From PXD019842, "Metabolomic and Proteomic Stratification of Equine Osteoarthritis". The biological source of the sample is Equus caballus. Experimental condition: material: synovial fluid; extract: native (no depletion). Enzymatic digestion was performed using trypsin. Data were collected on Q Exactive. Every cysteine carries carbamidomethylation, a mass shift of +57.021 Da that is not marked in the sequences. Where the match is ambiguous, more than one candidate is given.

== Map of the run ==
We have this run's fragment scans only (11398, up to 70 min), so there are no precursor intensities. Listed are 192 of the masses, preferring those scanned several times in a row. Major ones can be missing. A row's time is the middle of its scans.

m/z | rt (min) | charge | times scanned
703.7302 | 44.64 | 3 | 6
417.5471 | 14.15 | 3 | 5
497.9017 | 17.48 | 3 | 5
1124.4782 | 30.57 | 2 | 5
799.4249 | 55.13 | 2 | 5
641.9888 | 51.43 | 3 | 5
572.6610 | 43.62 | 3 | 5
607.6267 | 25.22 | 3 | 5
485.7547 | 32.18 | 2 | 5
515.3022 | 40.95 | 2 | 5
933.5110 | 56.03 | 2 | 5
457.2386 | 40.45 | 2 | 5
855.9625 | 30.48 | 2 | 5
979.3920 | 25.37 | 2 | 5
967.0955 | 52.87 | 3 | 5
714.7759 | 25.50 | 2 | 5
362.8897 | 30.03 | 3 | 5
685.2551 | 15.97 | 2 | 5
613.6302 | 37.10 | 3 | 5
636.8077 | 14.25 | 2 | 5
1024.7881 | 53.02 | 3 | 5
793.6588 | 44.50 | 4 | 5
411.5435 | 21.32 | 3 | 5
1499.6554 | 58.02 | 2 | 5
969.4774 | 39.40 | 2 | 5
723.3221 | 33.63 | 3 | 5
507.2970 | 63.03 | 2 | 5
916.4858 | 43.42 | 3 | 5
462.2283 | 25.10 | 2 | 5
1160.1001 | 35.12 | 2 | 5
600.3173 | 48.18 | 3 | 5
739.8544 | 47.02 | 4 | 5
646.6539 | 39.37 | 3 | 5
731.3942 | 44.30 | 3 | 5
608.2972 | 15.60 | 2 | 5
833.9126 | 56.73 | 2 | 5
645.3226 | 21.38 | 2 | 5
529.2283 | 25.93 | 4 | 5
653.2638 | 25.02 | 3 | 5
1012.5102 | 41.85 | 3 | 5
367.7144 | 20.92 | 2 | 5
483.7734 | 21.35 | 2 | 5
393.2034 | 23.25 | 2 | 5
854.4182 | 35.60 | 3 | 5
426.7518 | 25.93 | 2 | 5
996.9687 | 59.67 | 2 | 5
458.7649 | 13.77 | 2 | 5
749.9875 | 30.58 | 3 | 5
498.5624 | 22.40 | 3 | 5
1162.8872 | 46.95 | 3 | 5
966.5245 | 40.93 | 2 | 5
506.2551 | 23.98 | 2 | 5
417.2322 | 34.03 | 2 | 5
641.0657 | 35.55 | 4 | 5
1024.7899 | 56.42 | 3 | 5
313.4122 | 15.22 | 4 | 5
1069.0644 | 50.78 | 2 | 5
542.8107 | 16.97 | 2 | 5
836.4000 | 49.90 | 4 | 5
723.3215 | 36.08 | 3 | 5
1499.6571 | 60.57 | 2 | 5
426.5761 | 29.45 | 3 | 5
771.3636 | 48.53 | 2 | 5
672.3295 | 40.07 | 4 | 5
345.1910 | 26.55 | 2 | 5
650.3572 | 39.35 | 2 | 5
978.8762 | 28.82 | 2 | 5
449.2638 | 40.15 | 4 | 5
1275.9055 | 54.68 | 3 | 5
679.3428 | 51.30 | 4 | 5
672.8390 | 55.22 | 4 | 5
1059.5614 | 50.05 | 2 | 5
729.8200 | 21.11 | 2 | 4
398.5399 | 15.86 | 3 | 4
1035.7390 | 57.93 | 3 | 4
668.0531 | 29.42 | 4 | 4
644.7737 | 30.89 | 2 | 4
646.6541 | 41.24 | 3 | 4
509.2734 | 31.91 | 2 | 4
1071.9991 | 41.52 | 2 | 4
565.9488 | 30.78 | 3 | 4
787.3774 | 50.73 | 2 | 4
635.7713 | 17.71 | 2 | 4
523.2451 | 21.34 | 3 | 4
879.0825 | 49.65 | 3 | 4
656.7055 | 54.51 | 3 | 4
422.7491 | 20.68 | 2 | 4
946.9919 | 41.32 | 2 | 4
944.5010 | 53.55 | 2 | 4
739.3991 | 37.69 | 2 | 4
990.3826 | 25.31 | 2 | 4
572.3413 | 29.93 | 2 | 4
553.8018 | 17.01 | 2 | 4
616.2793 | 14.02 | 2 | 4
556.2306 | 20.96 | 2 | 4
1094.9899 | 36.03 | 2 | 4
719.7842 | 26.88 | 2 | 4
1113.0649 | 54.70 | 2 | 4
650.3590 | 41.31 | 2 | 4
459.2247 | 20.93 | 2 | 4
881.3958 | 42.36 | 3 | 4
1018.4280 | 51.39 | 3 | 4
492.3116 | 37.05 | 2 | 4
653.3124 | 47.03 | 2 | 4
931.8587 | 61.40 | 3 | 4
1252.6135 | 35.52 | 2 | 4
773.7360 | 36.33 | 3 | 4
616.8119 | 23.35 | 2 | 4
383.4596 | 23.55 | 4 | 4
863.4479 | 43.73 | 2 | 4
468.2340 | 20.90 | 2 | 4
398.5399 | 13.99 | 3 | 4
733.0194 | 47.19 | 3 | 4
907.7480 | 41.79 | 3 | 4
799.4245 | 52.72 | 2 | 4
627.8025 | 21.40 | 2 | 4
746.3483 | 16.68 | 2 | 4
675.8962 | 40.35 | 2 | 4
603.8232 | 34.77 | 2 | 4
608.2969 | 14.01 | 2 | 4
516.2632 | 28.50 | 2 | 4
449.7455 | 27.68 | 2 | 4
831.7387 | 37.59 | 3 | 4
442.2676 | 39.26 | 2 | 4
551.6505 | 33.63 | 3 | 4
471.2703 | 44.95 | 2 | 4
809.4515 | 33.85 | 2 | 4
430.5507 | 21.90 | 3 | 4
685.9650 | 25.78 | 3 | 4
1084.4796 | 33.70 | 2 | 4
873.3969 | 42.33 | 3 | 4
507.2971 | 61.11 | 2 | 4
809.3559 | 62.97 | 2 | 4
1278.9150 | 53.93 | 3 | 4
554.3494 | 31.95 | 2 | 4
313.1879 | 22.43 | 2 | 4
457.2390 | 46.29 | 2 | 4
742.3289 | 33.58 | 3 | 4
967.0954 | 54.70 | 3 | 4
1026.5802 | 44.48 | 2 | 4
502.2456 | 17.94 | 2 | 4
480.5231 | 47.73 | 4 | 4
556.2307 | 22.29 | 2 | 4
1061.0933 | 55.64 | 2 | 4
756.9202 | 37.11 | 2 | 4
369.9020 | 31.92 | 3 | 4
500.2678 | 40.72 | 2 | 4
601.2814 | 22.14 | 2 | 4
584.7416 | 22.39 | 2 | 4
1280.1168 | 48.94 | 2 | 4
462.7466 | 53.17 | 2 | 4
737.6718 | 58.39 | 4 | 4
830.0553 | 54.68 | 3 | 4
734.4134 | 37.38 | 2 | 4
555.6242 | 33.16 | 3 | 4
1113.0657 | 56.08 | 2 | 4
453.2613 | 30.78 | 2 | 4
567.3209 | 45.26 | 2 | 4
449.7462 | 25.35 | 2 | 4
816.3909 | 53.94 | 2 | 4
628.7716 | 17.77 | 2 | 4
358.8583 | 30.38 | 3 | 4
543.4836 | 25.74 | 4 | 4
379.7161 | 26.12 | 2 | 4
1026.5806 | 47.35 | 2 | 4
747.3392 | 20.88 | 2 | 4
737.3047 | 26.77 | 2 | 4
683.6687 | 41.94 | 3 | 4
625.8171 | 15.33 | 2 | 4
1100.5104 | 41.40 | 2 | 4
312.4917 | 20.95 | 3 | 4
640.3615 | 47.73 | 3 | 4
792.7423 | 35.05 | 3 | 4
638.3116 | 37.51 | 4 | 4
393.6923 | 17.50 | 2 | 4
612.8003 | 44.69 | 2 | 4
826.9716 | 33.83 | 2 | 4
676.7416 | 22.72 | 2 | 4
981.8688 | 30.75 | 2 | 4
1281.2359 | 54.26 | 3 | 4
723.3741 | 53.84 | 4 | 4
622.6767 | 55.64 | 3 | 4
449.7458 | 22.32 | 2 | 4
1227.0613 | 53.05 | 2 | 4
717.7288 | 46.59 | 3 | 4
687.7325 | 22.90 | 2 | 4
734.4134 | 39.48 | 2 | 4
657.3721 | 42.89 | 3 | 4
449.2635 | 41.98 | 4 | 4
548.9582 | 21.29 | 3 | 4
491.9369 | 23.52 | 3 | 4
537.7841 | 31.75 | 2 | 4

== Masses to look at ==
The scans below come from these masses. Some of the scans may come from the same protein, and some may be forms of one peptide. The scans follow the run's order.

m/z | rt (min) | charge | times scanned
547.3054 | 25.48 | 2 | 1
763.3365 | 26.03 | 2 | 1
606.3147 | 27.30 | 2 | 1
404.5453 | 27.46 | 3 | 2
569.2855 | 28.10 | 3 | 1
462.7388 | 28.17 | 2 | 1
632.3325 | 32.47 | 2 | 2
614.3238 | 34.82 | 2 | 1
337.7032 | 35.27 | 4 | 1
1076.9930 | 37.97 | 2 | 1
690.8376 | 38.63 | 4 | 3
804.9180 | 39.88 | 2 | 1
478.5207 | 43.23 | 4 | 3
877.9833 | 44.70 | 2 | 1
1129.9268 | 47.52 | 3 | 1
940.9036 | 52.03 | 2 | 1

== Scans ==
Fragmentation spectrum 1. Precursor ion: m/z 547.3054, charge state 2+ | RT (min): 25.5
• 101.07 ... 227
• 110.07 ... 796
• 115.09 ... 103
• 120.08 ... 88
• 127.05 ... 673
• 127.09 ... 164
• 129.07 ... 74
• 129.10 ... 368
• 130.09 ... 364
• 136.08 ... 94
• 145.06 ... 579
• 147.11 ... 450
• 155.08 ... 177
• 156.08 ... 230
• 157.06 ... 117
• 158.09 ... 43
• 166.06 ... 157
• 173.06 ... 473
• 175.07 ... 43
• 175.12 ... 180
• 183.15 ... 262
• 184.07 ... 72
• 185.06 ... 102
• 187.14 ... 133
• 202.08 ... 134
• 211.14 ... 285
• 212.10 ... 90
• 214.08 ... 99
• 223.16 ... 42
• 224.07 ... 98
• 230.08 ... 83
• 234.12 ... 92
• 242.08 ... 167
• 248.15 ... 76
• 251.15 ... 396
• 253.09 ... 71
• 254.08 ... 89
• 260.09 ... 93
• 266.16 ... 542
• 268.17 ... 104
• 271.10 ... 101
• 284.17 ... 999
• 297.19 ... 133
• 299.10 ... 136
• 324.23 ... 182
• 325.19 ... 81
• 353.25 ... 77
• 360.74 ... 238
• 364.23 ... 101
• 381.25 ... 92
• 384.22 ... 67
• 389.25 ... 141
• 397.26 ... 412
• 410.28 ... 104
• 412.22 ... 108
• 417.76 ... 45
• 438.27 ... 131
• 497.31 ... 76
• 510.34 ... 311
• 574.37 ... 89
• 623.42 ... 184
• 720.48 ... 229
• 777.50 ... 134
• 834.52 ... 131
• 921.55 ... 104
Fragment annotation:
147.11 → y1+
284.17 → y2+
397.26 → y3+
510.34 → y4+
623.42 → y5+
720.48 → y6+
360.74 → y6++
777.50 → y7+
389.25 → y7++
834.52 → y8+
417.76 → y8++
921.55 → y9+
173.06 → b2+
260.09 → b3+
129.10 → y1-H2O+
130.09 → y1-NH3+
266.16 → y2-H2O+
242.08 → b3-H2O+
299.10 → b4-H2O+
145.06 → a2+
127.09 → GP-CO internal
155.08 → GP internal
183.15 → PL-CO internal
184.07 → SGG-H2O internal
202.08 → SGG internal
211.14 → PL internal
212.10 → GGP internal
223.16 → IH-CO internal
251.15 → IH internal
268.17 → GPL internal
324.23 → PLI internal
325.19 → GGPL internal
364.23 → IIH internal
381.25 → GPLI internal
574.37 → PLIIH internal
110.07 → immonium H
Best candidate: GDSGGPLIIHK (confidence 99%)
Source protein: Complement factor B (CFB, A0A3Q2IDD2)

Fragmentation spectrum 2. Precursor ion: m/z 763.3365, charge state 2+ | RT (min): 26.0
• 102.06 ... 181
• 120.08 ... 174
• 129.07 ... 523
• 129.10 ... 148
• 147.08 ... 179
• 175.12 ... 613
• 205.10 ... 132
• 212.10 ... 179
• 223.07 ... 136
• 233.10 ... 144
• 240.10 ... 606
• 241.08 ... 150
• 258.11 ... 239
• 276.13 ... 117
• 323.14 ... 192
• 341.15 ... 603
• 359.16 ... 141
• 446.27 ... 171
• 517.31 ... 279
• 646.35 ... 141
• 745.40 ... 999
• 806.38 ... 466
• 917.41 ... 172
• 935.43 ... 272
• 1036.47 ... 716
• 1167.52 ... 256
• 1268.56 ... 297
Fragment annotation:
175.12 → y1+
446.27 → y4+
517.31 → y5+
646.35 → y6+
806.38 → y7+
935.43 → y8+
1036.47 → y9+
1167.52 → y10+
1268.56 → y11+
258.11 → b2+
359.16 → b3+
917.41 → y8-H2O+
240.10 → b2-H2O+
241.08 → b2-NH3+
341.15 → b3-H2O+
102.06 → a1+
129.07 → AG internal
205.10 → TM-CO internal
233.10 → TM internal
Best candidate: EQTMTECEAGTLR (confidence 99%)
Source protein: Complement component C7 (C7, A0A9L0TLN0)

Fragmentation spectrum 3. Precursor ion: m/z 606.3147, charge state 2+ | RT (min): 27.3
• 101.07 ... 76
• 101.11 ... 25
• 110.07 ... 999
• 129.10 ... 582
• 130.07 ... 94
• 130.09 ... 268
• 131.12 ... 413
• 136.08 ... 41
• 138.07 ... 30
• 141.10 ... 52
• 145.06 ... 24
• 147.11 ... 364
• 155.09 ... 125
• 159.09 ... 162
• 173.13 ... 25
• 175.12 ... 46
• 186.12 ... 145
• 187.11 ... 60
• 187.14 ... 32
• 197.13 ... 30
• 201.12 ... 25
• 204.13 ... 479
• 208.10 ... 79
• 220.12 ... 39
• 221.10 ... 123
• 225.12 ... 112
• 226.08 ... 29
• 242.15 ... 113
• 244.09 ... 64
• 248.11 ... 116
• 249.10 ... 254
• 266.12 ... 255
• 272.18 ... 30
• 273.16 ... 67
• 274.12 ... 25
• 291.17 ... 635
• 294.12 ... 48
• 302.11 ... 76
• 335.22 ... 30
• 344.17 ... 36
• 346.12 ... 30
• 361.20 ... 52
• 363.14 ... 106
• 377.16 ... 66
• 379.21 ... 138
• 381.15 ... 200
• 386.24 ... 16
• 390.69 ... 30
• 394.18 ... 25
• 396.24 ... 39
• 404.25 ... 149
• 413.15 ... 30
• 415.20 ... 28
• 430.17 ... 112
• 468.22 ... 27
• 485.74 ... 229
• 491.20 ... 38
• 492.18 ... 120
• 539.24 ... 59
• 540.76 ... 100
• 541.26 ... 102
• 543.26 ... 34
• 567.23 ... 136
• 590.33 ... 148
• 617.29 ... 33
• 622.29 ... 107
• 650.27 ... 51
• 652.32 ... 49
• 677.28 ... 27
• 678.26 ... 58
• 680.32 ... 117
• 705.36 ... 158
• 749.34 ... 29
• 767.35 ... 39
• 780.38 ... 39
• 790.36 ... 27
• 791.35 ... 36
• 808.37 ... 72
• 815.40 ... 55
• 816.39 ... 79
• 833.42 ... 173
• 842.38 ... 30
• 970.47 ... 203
Fragment annotation:
147.11 → y1+
204.13 → y2+
291.17 → y3+
404.25 → y4+
590.33 → y5+
705.36 → y6+
833.42 → y7+
970.47 → y8+
485.74 → y8++
242.15 → b2+
379.21 → b3+
622.29 → b5+
808.37 → b6+
129.10 → y1-H2O+
130.09 → y1-NH3+
186.12 → y2-H2O+
187.11 → y2-NH3+
273.16 → y3-H2O+
386.24 → y4-H2O+
815.40 → y7-H2O+
816.39 → y7-NH3+
540.76 → y9-H2O++
225.12 → b2-NH3+
361.20 → b3-H2O+
790.36 → b6-H2O+
791.35 → b6-NH3+
780.38 → a6+
145.06 → SG internal
173.13 → LS-CO internal
201.12 → LS internal
244.09 → QD internal
266.12 → QH internal
274.12 → DW-CO internal
302.11 → DW internal
381.15 → HQD internal
394.18 → QHQ internal
415.20 → DWL internal
430.17 → QDW internal
543.26 → QDWL internal
567.23 → HQDW internal
101.07 → immonium Q
101.11 → immonium K
110.07 → immonium H
159.09 → immonium W
541.26 → y9-H2O++ iso1
Best candidate: IQHQDWLSGK (confidence 99%)
Source protein: Immunoglobulin heavy constant mu (IGHM, H9GZQ9)

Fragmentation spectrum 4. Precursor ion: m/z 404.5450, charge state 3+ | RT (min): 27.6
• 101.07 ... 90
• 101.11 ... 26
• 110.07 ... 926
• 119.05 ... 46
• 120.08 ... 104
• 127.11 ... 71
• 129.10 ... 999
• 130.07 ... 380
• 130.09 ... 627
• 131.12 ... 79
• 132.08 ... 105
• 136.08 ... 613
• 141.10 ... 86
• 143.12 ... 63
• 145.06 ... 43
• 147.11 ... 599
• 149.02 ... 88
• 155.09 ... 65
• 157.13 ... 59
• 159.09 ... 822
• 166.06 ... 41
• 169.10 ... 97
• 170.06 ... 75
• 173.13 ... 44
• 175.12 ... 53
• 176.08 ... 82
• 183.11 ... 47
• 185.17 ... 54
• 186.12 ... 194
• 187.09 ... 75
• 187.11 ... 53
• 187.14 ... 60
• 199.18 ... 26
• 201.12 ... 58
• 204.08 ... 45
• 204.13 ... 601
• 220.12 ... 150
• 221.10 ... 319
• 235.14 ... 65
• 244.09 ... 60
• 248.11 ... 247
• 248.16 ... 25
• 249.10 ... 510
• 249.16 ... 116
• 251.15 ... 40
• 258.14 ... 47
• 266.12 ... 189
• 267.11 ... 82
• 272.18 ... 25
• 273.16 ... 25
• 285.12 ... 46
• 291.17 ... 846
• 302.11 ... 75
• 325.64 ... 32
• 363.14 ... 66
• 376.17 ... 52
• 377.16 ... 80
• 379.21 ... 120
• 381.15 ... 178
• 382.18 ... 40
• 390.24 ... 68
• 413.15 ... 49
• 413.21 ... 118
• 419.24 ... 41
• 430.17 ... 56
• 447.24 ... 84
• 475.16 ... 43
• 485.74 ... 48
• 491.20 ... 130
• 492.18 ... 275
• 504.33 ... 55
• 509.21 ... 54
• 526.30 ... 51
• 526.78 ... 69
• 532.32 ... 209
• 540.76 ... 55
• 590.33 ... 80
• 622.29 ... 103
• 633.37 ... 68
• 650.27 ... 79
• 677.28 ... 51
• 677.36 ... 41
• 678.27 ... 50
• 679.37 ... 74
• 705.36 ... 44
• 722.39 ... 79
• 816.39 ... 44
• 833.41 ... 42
The same neutral mass as scan 3, in a different charge state and at about the same time. Shared peaks include scan 3's b5+, y1+, y2+, y3+, y5+, y6+, y7+ and y8++.
Fragment annotation:
147.11 → y1+
204.13 → y2+
291.17 → y3+
590.33 → y5+
705.36 → y6+
833.41 → y7+
485.74 → y8++
379.21 → b3+
622.29 → b5+
129.10 → y1-H2O+
130.09 → y1-NH3+
186.12 → y2-H2O+
187.11 → y2-NH3+
273.16 → y3-H2O+
816.39 → y7-NH3+
540.76 → y9-H2O++
258.14 → LSG internal
381.15 → HQD internal
430.17 → QDW internal
509.21 → QHQD internal
101.07 → immonium Q
101.11 → immonium K
110.07 → immonium H
159.09 → immonium W
Best candidate: IQHQDWLSGK (confidence 99%)
Source protein: Immunoglobulin heavy constant mu (IGHM, H9GZQ9)

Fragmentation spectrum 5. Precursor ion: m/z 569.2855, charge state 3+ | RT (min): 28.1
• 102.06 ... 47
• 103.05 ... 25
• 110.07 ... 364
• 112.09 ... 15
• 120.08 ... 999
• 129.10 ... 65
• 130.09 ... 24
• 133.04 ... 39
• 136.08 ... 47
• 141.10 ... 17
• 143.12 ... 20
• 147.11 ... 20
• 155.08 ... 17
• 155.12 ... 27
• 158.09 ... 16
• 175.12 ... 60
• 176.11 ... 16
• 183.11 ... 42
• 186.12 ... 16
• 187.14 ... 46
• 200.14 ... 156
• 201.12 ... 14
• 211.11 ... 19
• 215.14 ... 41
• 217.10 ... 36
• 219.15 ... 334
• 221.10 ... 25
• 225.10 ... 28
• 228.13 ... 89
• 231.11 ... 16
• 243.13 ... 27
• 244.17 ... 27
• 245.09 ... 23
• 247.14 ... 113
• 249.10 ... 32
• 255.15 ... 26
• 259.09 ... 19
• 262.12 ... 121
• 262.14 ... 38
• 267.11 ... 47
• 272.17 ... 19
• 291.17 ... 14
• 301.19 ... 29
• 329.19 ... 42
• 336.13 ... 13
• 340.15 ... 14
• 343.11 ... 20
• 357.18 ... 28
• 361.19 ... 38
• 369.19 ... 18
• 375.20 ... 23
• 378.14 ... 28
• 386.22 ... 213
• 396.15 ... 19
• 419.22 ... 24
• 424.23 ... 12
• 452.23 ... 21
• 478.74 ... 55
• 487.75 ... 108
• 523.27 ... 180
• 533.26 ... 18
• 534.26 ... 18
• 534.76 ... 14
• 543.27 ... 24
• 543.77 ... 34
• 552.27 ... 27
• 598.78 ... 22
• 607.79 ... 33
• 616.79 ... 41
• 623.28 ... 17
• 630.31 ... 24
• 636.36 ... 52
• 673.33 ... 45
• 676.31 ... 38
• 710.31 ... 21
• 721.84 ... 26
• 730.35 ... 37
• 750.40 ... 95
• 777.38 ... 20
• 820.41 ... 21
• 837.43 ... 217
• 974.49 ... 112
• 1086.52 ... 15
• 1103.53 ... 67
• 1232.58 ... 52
Fragment annotation: none
Best candidate: none found

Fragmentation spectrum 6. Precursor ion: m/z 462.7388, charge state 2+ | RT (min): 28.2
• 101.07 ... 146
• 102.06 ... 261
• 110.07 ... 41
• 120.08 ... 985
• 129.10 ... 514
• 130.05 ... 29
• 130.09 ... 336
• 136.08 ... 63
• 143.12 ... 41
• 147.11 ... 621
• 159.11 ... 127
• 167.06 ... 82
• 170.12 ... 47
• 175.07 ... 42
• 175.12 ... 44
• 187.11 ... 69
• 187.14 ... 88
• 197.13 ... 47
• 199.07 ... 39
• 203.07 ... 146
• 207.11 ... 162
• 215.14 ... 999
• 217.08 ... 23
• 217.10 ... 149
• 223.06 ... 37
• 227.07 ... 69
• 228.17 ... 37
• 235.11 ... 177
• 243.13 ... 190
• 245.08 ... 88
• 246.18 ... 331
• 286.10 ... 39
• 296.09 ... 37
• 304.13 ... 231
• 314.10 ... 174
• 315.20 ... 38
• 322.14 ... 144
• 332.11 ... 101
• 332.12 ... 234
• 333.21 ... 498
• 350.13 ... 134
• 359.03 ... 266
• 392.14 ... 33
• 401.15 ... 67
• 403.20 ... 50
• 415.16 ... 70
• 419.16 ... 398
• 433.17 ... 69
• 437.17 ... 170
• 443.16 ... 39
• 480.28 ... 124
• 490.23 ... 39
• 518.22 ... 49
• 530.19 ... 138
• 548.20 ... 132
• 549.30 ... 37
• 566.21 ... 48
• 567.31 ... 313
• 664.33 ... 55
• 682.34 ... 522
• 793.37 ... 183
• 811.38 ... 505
Fragment annotation:
147.11 → y1+
246.18 → y2+
333.21 → y3+
480.28 → y4+
567.31 → y5+
682.34 → y6+
811.38 → y7+
243.13 → b2+
129.10 → y1-H2O+
130.09 → y1-NH3+
228.17 → y2-H2O+
315.20 → y3-H2O+
549.30 → y5-H2O+
664.33 → y6-H2O+
793.37 → y7-H2O+
215.14 → a2+
159.11 → SV-CO internal
175.07 → DS-CO internal
187.11 → SV internal
203.07 → DS internal
207.11 → SF-CO internal
217.08 → ED-CO internal
217.10 → SF-H2O internal
227.07 → ED-H2O internal
235.11 → SF internal
245.08 → ED internal
304.13 → SFS-H2O internal
314.10 → EDS-H2O internal
322.14 → SFS internal
332.11 → EDS internal
332.12 → DSF-H2O internal
350.13 → DSF internal
437.17 → DSFS internal
102.06 → immonium E
120.08 → immonium F
Best candidate: IEDSFSVK (confidence 99%)
Source protein: Antithrombin-III (SERPINC1, A0A9L0S3J2)

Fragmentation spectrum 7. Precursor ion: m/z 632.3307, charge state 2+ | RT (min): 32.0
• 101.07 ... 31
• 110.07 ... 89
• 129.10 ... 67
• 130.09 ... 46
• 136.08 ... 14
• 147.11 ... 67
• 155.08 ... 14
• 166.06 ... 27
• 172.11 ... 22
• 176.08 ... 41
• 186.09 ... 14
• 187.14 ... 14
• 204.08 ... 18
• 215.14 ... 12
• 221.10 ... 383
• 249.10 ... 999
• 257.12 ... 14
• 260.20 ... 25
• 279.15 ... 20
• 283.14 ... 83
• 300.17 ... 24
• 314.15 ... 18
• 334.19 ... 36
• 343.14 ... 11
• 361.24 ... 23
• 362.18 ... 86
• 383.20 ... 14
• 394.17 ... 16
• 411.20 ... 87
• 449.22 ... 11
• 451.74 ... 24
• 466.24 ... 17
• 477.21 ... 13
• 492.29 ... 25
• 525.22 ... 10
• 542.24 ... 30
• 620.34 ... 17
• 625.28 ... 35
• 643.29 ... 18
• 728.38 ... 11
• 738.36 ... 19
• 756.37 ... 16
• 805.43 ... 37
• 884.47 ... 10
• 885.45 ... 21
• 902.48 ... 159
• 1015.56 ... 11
Fragment annotation:
147.11 → y1+
260.20 → y2+
361.24 → y3+
492.29 → y4+
620.34 → y5+
805.43 → y7+
902.48 → y8+
451.74 → y8++
1015.56 → y9+
249.10 → b2+
362.18 → b3+
129.10 → y1-H2O+
130.09 → y1-NH3+
884.47 → y8-H2O+
885.45 → y8-NH3+
314.15 → b6-NH3++
221.10 → a2+
334.19 → a3+
155.08 → PG internal
186.09 → GQ internal
187.14 → TL-CO internal
215.14 → TL internal
257.12 → QQ internal
283.14 → PGQ internal
411.20 → PGQQ internal
542.24 → PGQQM internal
643.29 → PGQQMT internal
101.07 → immonium Q
110.07 → immonium H
Best candidate: [Gln->pyro-Glu]-QHLPGQQMTLK (confidence 99%)
Source protein: Complement C3 (C3, A0A9L0RG95)

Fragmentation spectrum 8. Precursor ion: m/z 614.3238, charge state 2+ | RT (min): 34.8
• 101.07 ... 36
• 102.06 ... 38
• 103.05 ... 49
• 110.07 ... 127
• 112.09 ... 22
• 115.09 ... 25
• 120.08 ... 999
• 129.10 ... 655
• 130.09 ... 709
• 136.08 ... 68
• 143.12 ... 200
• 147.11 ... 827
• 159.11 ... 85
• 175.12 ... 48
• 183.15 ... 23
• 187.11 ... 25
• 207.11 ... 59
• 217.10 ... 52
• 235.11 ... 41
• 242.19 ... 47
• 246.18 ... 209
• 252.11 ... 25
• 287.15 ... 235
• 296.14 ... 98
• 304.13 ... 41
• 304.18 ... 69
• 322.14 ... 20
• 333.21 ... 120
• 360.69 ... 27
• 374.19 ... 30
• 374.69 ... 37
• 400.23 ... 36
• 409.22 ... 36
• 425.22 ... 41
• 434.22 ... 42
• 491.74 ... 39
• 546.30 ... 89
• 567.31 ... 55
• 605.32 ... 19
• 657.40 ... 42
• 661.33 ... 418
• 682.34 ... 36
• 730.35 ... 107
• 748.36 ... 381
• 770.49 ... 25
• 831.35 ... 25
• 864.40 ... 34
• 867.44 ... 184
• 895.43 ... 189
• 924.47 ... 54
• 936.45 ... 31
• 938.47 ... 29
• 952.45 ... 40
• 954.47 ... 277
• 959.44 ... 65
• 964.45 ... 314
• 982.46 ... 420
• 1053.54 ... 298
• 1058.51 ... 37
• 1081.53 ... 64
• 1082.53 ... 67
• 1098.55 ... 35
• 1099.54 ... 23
Relative to scan 6, the neutral mass is about 303.17 Da heavier. The peaks in common include that scan's y1+, y2+, y3+, y5+ and y6+. Shifted by that mass: scan 6's b2+ to 546.30 (b4+ here).
Fragment annotation:
147.11 → y1+
246.18 → y2+
333.21 → y3+
567.31 → y5+
682.34 → y6+
924.47 → y8+
304.18 → b2+
546.30 → b4+
661.33 → b5+
748.36 → b6+
374.69 → b6++
895.43 → b7+
982.46 → b8+
491.74 → b8++
1081.53 → b9+
129.10 → y1-H2O+
130.09 → y1-NH3+
287.15 → b2-NH3+
400.23 → b3-NH3+
730.35 → b6-H2O+
964.45 → b8-H2O+
867.44 → a7+
954.47 → a8+
1053.54 → a9+
605.32 → prec-H2O++
159.11 → SV-CO internal
187.11 → SV internal
207.11 → SF-CO internal
217.10 → SF-H2O internal
235.11 → SF internal
304.13 → SFS-H2O internal
322.14 → SFS internal
102.06 → immonium E
112.09 → immonium R-NH3
120.08 → immonium F
1082.53 → b9+ iso1
Best candidate: FRIEDSFSVK (confidence 99%)
Source protein: Antithrombin-III (SERPINC1, A0A9L0S3J2)

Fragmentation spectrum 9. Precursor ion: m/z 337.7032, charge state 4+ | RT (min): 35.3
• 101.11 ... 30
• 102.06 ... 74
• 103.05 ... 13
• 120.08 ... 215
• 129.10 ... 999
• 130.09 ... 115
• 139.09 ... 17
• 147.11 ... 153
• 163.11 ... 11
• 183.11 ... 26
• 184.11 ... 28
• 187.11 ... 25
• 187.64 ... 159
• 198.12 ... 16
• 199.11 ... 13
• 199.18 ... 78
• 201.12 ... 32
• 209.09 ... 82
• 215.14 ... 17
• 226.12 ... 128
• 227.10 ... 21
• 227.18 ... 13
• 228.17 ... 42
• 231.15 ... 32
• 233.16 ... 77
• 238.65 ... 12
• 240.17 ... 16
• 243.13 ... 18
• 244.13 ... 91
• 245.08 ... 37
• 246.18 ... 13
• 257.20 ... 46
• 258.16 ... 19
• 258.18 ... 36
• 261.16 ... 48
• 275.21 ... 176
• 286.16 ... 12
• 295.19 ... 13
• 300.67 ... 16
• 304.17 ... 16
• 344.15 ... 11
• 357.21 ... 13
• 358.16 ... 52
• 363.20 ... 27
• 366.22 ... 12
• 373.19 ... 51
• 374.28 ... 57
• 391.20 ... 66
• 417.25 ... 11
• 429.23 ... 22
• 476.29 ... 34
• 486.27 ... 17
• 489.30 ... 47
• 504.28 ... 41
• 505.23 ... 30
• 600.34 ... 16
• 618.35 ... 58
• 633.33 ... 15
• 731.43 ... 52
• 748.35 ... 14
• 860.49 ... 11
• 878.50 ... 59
Fragment annotation:
147.11 → y1+
275.21 → y2+
374.28 → y3+
187.64 → y3++
489.30 → y4+
618.35 → y5+
731.43 → y6+
366.22 → y6++
878.50 → y7+
227.18 → b2+
129.10 → y1-H2O+
130.09 → y1-NH3+
257.20 → y2-H2O+
258.18 → y2-NH3+
860.49 → y7-H2O+
600.34 → b5-NH3+
300.67 → b5-NH3++
357.21 → b6-NH3++
199.18 → a2+
344.15 → EDV internal
358.16 → LED internal
391.20 → DKF internal
504.28 → LDKF internal
505.23 → FLED internal
101.11 → immonium K
102.06 → immonium E
120.08 → immonium F
Best candidate: LLDKFLEDVKK (confidence 99%)
Source protein: Alpha-1-antiproteinase 2 (P38029)

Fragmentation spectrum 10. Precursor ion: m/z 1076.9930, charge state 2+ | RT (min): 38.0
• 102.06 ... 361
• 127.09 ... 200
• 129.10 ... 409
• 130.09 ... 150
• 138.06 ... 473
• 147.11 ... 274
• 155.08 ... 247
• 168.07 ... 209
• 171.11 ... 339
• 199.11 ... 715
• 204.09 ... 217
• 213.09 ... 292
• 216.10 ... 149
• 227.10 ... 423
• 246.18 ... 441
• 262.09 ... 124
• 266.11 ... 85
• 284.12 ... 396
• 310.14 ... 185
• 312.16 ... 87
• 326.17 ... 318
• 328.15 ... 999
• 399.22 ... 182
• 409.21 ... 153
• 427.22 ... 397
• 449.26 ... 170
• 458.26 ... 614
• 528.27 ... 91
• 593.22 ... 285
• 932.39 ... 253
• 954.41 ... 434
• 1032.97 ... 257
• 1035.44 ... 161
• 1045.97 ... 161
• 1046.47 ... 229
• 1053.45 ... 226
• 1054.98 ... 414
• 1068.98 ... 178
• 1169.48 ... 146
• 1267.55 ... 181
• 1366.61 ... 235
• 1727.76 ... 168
Fragment annotation:
147.11 → y1+
246.18 → y2+
458.26 → y4+
1053.45 → y9+
1267.55 → y11+
1366.61 → y12+
199.11 → b2+
328.15 → b3+
427.22 → b4+
528.27 → b5+
129.10 → y1-H2O+
130.09 → y1-NH3+
1035.44 → y9-H2O+
310.14 → b3-H2O+
409.21 → b4-H2O+
171.11 → a2+
399.22 → a4+
213.09 → PD internal
216.10 → SQ internal
227.10 → PE internal
262.09 → TC internal
312.16 → PDV internal
326.17 → PEV internal
102.06 → immonium E
Best candidate: TPEVTCVVVDVSQENPDVK, carrying a calcium ion in place of two protons (+37.947 Da) at an undetermined site (confidence 90%)
Source protein: Immunoglobulin heavy constant mu (IGHM, A0A3Q2I9S7)

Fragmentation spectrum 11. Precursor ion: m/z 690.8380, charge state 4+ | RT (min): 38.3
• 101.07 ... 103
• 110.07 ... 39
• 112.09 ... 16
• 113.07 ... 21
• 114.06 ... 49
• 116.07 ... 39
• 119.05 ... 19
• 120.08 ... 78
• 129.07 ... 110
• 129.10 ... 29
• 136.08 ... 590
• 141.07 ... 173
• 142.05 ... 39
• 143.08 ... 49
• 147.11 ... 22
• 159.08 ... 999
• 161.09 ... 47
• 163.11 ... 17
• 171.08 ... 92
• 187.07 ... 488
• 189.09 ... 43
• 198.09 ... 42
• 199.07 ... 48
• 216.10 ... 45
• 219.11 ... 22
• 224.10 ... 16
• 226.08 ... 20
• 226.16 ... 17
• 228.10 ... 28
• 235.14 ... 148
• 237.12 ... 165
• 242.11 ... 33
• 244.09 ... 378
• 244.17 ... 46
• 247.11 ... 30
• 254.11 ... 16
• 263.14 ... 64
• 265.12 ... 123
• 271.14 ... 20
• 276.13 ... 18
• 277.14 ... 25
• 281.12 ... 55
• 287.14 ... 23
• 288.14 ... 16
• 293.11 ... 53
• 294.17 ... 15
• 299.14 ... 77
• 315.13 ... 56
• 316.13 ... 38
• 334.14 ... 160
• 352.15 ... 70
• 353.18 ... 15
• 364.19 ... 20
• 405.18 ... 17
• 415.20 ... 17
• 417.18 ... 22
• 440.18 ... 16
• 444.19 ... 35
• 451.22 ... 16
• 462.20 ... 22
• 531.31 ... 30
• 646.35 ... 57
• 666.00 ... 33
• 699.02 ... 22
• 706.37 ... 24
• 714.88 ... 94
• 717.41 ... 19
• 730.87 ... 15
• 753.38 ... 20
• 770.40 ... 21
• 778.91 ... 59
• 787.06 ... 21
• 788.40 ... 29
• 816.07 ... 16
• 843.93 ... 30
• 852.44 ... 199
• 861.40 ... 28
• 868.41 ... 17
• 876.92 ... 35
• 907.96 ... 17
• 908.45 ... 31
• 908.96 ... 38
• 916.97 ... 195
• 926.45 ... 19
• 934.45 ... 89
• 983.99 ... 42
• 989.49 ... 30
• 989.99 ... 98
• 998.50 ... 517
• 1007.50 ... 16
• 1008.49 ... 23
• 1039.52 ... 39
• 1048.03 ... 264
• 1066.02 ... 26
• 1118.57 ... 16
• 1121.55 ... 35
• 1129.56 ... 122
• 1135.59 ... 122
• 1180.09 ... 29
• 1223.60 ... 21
Fragment annotation:
147.11 → y1+
244.17 → y2+
531.31 → y4+
717.41 → y6+
1135.59 → y10+
646.35 → y11++
714.88 → y12++
778.91 → y13++
852.44 → y14++
916.97 → y15++
998.50 → y16++
666.00 → y16+++
1048.03 → y17++
699.02 → y17+++
1129.56 → y18++
753.38 → y18+++
1180.09 → y19++
787.06 → y19+++
1223.60 → y20++
816.07 → y20+++
187.07 → b2+
244.09 → b3+
315.13 → b4+
129.10 → y1-H2O+
226.16 → y2-H2O+
1118.57 → y10-NH3+
706.37 → y12-NH3++
770.40 → y13-NH3++
843.93 → y14-NH3++
907.96 → y15-H2O++
908.45 → y15-NH3++
989.49 → y16-H2O++
989.99 → y16-NH3++
1039.52 → y17-NH3++
226.08 → b3-H2O+
159.08 → a2+
216.10 → a3+
287.14 → a4+
129.07 → AG internal
161.09 → ST-CO internal
171.08 → ST-H2O internal
189.09 → ST internal
235.14 → YV-CO internal
237.12 → TY-CO internal
247.11 → TY-H2O internal
263.14 → YV internal
265.12 → TY internal
276.13 → FQ internal
293.11 → YE internal
294.17 → HR internal
334.14 → STY-H2O internal
352.15 → STY internal
364.19 → TYV internal
405.18 → EFQ internal
440.18 → YEF internal
451.22 → STYV internal
101.07 → immonium Q
110.07 → immonium H
112.09 → immonium R-NH3
120.08 → immonium F
136.08 → immonium Y
908.96 → y15-NH3++ iso1
Best candidate: DAGASTYVYEFQHRPSFSSVMRPK (confidence 99%)
Source protein: Carboxylic ester hydrolase (LOC100050685, A0A9L0SFT5)

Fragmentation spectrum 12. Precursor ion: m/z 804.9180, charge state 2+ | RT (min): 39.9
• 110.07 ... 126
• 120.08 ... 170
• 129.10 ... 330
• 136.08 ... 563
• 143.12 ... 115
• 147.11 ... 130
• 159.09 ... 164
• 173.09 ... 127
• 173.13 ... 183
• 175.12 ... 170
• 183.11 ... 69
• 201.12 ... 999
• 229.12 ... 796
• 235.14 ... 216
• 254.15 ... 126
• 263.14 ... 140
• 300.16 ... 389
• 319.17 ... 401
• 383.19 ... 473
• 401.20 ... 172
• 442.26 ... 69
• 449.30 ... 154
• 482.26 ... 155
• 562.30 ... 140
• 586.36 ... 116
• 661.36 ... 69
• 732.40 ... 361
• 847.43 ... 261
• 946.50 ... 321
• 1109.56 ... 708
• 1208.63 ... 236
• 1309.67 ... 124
Fragment annotation:
175.12 → y1+
319.17 → y3+
562.30 → y5+
661.36 → y6+
732.40 → y7+
847.43 → y8+
946.50 → y9+
1109.56 → y10+
1208.63 → y11+
1309.67 → y12+
229.12 → b2+
300.16 → b3+
401.20 → b4+
383.19 → b4-H2O+
482.26 → b5-H2O+
201.12 → a2+
173.09 → AT internal
235.14 → VY-CO internal
263.14 → VY internal
136.08 → immonium Y
Best candidate: DLATVYVDAVKDSGR (confidence 99%)
Source protein: Apolipoprotein A-I (APOA1, A0A9L0RR06)

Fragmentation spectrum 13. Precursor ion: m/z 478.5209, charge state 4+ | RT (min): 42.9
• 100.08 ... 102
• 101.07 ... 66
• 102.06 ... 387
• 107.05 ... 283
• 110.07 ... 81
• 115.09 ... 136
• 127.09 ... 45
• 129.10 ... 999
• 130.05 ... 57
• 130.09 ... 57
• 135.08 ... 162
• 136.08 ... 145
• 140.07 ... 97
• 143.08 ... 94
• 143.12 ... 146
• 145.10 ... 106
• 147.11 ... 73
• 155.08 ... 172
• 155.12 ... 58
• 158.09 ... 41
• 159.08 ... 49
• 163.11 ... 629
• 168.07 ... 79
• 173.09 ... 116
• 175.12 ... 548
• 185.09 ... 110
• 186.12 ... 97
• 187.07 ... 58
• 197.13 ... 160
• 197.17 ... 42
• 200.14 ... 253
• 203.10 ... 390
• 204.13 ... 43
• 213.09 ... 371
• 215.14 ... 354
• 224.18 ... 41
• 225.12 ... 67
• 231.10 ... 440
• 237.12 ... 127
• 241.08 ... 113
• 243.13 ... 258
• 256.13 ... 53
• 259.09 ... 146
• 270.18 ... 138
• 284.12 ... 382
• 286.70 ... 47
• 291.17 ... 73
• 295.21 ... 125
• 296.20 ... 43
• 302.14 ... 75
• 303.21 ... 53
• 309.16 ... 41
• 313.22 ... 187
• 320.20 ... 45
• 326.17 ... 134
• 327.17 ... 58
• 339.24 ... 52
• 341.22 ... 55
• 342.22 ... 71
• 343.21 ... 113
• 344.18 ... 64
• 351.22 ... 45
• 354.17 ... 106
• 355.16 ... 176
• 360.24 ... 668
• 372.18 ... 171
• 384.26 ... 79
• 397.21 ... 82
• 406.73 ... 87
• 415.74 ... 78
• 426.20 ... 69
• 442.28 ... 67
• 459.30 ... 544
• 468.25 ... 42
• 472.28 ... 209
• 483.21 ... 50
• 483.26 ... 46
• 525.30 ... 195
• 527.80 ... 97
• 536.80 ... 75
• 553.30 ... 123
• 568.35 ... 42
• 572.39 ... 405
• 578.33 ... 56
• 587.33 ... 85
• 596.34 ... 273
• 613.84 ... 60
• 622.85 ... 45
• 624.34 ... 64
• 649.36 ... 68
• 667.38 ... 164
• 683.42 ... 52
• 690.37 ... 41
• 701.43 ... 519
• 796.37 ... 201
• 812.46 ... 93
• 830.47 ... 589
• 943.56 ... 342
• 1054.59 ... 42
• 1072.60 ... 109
Fragment annotation:
175.12 → y1+
303.21 → y2+
360.24 → y3+
459.30 → y4+
572.39 → y5+
286.70 → y5++
701.43 → y6+
351.22 → y6++
830.47 → y7+
415.74 → y7++
943.56 → y8+
472.28 → y8++
1072.60 → y9+
536.80 → y9++
587.33 → y10++
622.85 → y11++
200.14 → b2+
313.22 → b3+
525.30 → b5+
596.34 → b6+
667.38 → b7+
158.09 → y1-NH3+
343.21 → y3-NH3+
442.28 → y4-NH3+
683.42 → y6-H2O+
342.22 → y6-H2O++
812.46 → y7-H2O+
406.73 → y7-H2O++
1054.59 → y9-H2O+
527.80 → y9-H2O++
613.84 → y11-H2O++
295.21 → b3-H2O+
296.20 → b3-NH3+
197.13 → b4-NH3++
578.33 → b6-H2O+
649.36 → b7-H2O+
568.35 → a6+
115.09 → AA-CO internal
143.08 → AA internal
145.10 → AT-CO internal
155.08 → AT-H2O internal
159.08 → DA-CO internal
173.09 → AT internal
185.09 → PD-CO internal
186.12 → GK internal
187.07 → DA internal
203.10 → TE-CO internal
213.09 → PD internal
215.14 → EL-CO internal
225.12 → EL-H2O internal
231.10 → TE internal
241.08 → EE-H2O internal
243.13 → EL internal
259.09 → EE internal
270.18 → LVG internal
284.12 → PDA internal
302.14 → ATE internal
326.17 → LPD internal
339.24 → KLP internal
344.18 → TEL internal
354.17 → ELE-H2O internal
355.16 → PDAA internal
372.18 → ELE internal
397.21 → LPDA internal
426.20 → PDAAA internal
102.06 → immonium E
Best candidate: AKLPDAAATELEELVGKR (confidence 98%)
Source protein: Vitamin D-binding protein (GC, F6T0P6)

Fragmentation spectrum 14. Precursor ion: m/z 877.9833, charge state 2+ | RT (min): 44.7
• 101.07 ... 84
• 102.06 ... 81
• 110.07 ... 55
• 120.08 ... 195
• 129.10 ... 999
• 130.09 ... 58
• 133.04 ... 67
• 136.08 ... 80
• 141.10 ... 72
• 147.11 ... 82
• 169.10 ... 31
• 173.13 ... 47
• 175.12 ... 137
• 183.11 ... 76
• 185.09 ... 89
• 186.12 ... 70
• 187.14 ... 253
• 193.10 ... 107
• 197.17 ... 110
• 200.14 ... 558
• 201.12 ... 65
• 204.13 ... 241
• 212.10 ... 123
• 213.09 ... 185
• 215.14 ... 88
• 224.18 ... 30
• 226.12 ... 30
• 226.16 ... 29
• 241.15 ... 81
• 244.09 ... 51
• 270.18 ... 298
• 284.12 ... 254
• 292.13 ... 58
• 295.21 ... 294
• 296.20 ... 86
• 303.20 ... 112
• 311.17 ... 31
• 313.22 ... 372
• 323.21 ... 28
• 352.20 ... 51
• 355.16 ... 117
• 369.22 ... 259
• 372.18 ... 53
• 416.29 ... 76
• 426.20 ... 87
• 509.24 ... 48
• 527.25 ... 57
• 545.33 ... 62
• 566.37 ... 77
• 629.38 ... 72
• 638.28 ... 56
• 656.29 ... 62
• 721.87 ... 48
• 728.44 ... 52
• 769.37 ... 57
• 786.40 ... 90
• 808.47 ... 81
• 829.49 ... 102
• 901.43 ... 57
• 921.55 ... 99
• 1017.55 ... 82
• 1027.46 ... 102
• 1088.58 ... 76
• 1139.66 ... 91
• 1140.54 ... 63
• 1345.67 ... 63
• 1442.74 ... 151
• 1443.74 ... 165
Compared with scan 13, this peptide measures about 156.10 Da lighter. Shared peaks include that scan's b2+ and b3+. Moved by the same mass: that scan's y2+ to 147.11 (y1+ here), y3+ to 204.13 (y2+ here), y4+ to 303.20 (y3+ here), y5+ to 416.29 (y4+ here), y6+ to 545.33 (y5+ here).
Fragment annotation:
147.11 → y1+
204.13 → y2+
303.20 → y3+
416.29 → y4+
545.33 → y5+
1017.55 → y9+
1088.58 → y10+
1345.67 → y13+
1442.74 → y14+
721.87 → y14++
200.14 → b2+
313.22 → b3+
129.10 → y1-H2O+
130.09 → y1-NH3+
186.12 → y2-H2O+
183.11 → b2-NH3+
295.21 → b3-H2O+
296.20 → b3-NH3+
270.18 → LVG internal
284.12 → PDA internal
355.16 → PDAA internal
372.18 → ELE internal
426.20 → PDAAA internal
527.25 → PDAAAT internal
102.06 → immonium E
1443.74 → y14+ iso1
Best candidate: AKLPDAAATELEELVGK (confidence 99%)
Source protein: Vitamin D-binding protein (GC, F6T0P6)
Another precursor seems to contribute: VEVRPQVLIQDESPNVTVFIPPR/3 at m/z 878.16, with y1+ 175.12, y3+ 369.22, y5+ 629.38, y6+ 728.44, b7+ 808.47, y7+ 829.49, b8+ 921.55, y10+ 1139.66

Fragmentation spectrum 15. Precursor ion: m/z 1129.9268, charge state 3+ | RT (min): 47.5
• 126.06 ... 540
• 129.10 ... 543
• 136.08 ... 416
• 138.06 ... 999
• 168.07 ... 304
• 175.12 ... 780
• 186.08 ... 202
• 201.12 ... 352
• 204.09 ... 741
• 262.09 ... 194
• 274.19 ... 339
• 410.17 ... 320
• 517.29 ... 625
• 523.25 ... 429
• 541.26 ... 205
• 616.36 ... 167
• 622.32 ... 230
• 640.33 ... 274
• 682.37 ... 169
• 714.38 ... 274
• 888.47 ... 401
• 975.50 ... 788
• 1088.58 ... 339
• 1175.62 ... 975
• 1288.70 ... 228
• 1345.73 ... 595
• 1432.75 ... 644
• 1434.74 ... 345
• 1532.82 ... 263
Fragment annotation:
175.12 → y1+
274.19 → y2+
517.29 → y4+
616.36 → y5+
888.47 → y8+
975.50 → y9+
1088.58 → y10+
1175.62 → y11+
1288.70 → y12+
1345.73 → y13+
1432.75 → y14+
541.26 → b6+
640.33 → b7+
410.17 → b5-H2O+
523.25 → b6-H2O+
622.32 → b7-H2O+
682.37 → b14-H2O++
201.12 → LS internal
262.09 → TC internal
Best candidate: ESGPGLVKPSQTLSLTCTVSGLSLSSNAVGWVR (confidence 90%)
Source protein: a variant or close relative of Immunoglobulin heavy constant mu (IGHM, A0A5F5PLA4)

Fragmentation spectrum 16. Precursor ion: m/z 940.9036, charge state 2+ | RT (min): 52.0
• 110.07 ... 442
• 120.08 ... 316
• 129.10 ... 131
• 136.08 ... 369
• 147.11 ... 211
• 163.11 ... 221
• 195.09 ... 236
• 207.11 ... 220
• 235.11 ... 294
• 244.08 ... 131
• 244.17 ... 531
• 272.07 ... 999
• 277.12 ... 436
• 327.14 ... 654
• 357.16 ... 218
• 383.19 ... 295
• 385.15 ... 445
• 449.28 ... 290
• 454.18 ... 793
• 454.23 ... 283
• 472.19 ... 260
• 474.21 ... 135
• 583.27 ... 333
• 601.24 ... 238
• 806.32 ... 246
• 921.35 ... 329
Fragment annotation:
327.14 → y3+
474.21 → y4+
806.32 → y7+
921.35 → y8+
272.07 → b2+
385.15 → b3+
472.19 → b4+
454.18 → b4-H2O+
601.24 → b5-H2O+
244.08 → a2+
357.16 → a3+
195.09 → HG internal
207.11 → SF-CO internal
235.11 → SF internal
277.12 → FE internal
110.07 → immonium H
120.08 → immonium F
Best candidate: [Gln->pyro-Glu]-QCLSFELVDACTFHGN (confidence 90%)
Source protein: Transferrin (TF, F6PKE1)

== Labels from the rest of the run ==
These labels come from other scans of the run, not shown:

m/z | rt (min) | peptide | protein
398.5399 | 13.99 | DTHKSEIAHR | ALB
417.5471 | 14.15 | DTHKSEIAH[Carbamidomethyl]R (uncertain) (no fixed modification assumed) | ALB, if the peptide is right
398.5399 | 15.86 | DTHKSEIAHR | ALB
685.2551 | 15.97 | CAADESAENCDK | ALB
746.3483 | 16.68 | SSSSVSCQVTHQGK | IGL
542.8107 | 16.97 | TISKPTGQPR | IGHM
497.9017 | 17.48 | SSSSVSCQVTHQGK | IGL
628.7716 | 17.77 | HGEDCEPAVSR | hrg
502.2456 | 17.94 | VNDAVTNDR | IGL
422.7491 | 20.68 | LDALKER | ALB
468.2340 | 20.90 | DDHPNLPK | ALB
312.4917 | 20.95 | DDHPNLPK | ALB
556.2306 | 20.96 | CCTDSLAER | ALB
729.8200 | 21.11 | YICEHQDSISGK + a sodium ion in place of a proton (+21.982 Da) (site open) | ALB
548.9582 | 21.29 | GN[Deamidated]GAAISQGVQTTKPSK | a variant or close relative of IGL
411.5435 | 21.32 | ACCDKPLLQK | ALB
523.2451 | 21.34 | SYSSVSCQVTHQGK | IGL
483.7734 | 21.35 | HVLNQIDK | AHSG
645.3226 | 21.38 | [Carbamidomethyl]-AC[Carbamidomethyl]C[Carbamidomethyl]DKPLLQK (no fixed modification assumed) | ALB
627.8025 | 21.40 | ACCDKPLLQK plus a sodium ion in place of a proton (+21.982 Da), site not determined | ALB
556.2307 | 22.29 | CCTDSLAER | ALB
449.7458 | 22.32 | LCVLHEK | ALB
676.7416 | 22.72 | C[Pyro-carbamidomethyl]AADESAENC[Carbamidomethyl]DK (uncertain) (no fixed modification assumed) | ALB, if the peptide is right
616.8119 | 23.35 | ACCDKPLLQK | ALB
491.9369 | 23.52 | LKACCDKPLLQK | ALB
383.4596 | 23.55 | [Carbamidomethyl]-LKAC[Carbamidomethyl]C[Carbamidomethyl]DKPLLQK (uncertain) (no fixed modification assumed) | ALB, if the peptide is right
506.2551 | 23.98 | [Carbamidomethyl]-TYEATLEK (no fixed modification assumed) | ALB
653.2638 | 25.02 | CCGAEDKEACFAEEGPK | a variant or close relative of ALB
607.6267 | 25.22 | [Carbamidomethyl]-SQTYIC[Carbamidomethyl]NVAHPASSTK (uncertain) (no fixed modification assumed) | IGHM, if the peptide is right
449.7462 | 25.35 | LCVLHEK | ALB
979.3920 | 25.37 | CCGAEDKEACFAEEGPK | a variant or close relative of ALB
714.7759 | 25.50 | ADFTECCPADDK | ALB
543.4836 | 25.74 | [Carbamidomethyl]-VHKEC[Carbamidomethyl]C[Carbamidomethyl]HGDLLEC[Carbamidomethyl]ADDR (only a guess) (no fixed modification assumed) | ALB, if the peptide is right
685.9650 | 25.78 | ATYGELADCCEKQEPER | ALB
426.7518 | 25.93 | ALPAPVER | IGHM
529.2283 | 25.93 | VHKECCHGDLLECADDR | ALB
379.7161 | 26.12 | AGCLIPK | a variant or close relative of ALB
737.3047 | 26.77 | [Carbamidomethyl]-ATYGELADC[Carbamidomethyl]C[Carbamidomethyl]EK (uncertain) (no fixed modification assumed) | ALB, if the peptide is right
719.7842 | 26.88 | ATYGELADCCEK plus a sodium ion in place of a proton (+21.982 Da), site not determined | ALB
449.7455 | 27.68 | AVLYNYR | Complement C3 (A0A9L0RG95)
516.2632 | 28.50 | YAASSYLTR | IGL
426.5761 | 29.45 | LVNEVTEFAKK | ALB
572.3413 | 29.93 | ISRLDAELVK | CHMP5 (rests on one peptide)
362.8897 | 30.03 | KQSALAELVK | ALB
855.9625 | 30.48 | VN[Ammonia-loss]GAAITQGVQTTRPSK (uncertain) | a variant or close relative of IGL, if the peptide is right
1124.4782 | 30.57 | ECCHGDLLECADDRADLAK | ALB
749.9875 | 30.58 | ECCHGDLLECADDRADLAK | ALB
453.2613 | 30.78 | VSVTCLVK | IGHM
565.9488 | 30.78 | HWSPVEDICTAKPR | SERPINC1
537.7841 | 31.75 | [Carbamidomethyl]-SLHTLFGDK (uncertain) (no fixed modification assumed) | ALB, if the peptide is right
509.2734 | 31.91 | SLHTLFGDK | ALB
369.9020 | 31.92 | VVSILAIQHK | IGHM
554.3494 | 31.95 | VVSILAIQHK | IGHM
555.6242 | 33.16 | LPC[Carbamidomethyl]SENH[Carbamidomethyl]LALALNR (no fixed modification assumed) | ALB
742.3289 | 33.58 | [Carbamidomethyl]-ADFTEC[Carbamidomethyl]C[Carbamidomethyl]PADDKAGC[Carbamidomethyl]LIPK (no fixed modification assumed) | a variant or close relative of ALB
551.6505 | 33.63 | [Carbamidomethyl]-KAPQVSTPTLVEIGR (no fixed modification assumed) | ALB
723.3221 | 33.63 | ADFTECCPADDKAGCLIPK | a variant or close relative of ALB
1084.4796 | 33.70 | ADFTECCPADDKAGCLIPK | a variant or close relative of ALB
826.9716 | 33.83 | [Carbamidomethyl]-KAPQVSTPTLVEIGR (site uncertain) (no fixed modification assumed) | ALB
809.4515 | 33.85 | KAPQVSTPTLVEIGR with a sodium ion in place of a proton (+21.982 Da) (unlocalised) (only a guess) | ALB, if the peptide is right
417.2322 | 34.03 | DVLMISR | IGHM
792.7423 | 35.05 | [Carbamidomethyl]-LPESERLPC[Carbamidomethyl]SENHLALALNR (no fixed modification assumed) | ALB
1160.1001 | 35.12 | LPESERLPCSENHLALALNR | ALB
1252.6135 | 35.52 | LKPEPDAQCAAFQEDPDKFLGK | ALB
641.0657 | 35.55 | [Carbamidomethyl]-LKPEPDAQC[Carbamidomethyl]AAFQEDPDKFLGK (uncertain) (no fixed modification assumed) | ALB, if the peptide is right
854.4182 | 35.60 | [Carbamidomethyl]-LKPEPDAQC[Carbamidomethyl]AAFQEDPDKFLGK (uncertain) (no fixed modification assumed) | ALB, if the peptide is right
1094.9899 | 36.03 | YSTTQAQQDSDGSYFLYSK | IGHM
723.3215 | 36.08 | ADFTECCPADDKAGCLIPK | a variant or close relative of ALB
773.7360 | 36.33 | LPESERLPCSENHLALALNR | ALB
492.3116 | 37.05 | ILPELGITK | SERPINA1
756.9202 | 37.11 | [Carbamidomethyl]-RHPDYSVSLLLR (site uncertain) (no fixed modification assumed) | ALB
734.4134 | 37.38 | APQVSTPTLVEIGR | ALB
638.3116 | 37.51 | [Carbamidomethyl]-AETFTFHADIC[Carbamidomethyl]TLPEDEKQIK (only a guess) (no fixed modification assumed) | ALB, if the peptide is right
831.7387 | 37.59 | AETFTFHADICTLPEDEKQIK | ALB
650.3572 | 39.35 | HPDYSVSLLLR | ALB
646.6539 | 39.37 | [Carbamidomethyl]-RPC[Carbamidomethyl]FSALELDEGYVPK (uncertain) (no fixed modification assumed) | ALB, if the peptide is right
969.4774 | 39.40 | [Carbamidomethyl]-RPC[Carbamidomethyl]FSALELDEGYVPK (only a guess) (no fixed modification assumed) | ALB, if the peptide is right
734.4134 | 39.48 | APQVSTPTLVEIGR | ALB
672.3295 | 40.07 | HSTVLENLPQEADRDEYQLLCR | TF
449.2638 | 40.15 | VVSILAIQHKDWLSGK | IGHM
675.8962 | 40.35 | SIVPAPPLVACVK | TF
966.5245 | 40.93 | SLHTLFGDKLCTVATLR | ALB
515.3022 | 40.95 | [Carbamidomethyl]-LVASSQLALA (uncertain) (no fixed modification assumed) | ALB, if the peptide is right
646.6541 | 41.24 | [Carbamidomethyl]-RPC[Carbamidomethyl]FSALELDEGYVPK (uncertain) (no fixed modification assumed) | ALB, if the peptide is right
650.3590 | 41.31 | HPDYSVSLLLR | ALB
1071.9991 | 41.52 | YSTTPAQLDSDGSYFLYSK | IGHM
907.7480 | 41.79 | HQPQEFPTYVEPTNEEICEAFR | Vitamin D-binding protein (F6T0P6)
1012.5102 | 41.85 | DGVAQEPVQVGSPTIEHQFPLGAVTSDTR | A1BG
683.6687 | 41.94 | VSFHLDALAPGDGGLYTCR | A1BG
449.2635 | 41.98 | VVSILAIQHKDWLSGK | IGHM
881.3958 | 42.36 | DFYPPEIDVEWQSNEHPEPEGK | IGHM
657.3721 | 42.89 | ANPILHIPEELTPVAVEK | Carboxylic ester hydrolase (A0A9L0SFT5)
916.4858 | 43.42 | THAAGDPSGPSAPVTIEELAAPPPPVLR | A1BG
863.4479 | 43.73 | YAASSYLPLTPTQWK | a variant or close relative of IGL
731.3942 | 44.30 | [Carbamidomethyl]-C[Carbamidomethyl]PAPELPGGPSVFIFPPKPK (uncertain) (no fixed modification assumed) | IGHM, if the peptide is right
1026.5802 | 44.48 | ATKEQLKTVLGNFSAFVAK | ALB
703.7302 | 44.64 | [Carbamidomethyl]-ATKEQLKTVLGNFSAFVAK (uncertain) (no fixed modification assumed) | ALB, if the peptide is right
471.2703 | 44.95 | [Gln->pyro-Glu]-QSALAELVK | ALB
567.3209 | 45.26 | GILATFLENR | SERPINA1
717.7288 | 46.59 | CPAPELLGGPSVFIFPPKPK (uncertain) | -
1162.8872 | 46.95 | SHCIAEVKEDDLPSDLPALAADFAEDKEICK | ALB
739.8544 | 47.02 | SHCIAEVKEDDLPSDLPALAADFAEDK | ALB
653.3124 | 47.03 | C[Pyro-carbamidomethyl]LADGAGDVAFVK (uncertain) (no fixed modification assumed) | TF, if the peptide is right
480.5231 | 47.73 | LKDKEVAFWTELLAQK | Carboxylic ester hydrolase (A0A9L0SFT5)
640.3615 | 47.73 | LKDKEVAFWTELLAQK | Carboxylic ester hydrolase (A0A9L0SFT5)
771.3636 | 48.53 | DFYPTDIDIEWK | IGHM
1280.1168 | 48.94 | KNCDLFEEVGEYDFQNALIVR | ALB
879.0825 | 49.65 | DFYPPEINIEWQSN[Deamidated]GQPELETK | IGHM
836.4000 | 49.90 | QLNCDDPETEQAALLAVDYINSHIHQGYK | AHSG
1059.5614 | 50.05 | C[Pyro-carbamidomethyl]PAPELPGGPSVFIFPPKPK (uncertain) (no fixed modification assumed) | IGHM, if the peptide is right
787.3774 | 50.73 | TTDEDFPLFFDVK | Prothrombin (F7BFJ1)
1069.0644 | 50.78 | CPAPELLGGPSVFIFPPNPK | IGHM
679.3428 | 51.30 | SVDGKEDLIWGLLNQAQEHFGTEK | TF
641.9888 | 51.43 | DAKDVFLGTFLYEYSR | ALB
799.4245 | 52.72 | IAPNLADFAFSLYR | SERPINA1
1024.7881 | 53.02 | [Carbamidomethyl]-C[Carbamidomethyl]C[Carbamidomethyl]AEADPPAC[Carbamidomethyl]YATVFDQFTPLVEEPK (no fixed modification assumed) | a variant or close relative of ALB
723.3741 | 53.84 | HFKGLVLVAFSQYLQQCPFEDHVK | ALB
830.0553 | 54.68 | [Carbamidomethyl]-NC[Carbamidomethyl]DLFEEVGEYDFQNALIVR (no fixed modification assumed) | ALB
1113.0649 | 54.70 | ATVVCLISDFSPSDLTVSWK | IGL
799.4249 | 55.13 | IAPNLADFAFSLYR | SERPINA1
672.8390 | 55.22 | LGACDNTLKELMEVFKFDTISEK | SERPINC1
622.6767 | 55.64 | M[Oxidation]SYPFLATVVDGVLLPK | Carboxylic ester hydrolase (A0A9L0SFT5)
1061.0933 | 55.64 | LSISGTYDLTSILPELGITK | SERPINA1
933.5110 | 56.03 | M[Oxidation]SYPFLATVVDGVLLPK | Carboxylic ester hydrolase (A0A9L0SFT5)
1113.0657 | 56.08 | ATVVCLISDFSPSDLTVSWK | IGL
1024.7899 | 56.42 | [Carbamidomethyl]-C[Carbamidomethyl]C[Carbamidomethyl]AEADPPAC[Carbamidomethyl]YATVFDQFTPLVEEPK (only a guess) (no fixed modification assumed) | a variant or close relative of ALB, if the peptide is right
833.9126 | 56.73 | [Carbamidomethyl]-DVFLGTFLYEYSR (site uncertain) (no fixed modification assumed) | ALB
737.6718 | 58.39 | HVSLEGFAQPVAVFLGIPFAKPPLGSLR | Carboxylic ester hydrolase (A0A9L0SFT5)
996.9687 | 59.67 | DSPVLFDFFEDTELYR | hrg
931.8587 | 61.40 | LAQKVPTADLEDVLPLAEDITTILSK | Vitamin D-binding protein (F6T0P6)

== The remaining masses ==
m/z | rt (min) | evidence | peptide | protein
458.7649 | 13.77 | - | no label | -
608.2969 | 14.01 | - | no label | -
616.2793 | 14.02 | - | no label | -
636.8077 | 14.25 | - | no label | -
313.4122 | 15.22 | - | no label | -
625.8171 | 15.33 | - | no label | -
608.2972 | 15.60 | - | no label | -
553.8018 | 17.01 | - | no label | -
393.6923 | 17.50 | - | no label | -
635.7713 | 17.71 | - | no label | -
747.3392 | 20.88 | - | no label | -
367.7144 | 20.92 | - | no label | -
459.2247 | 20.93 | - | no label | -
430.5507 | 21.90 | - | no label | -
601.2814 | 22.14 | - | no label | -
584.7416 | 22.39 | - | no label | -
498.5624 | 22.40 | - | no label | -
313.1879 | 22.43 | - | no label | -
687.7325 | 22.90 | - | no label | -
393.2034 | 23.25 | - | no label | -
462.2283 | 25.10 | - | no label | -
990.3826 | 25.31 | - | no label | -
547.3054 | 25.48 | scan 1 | GDSGGPLIIHK | CFB
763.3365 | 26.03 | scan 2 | EQTMTECEAGTLR | Complement component C7 (A0A9L0TLN0)
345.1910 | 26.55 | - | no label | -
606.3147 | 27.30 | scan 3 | IQHQDWLSGK | IGHM
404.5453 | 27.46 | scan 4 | IQHQDWLSGK | IGHM
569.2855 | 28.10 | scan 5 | no label | -
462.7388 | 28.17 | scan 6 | IEDSFSVK | SERPINC1
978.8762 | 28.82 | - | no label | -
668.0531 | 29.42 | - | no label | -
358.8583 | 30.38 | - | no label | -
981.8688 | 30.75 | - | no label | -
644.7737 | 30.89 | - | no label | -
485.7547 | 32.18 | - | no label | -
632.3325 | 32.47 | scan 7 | [Gln->pyro-Glu]-QHLPGQQMTLK | Complement C3 (A0A9L0RG95)
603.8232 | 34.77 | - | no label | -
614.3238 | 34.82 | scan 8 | FRIEDSFSVK | SERPINC1
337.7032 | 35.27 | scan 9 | LLDKFLEDVKK | Alpha-1-antiproteinase 2 (P38029)
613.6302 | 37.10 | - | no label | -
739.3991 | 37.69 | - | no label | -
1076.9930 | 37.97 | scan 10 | TPEVTCVVVDVSQENPDVK + a calcium ion in place of two protons (+37.947 Da) (site open) | IGHM
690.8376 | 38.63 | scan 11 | DAGASTYVYEFQHRPSFSSVMRPK | Carboxylic ester hydrolase (A0A9L0SFT5)
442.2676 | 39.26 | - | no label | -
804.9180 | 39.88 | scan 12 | DLATVYVDAVKDSGR | APOA1
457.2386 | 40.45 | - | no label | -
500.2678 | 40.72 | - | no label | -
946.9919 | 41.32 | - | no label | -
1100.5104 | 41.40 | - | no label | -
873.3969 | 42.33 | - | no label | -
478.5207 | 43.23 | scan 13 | AKLPDAAATELEELVGKR | Vitamin D-binding protein (F6T0P6)
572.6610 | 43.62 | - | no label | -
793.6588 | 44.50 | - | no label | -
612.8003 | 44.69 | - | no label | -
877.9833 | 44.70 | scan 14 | AKLPDAAATELEELVGK | Vitamin D-binding protein (F6T0P6)
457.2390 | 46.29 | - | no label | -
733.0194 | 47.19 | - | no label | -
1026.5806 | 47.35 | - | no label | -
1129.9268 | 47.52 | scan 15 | ESGPGLVKPSQTLSLTCTVSGLSLSSNAVGWVR | a variant or close relative of IGHM
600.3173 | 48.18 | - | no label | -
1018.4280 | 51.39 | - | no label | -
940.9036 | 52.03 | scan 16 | [Gln->pyro-Glu]-QCLSFELVDACTFHGN | Transferrin (F6PKE1)
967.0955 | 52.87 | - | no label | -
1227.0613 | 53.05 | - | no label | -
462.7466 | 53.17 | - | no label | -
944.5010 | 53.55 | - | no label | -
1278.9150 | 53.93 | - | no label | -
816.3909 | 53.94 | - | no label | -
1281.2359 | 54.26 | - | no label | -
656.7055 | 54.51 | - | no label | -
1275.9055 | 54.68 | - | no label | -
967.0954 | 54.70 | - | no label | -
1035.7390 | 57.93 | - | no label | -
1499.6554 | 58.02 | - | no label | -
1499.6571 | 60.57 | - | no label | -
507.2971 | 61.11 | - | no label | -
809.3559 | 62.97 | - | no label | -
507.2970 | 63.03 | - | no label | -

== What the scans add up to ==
- Scans 6 and 8: 2 peptides of Antithrombin-III (SERPINC1, A0A9L0S3J2). These scans cover residues 417-426 of its 524 residues.
- Scans 13 and 14: 2 peptides of Vitamin D-binding protein (GC, F6T0P6). These scans cover residues 442-459 of its 488 residues.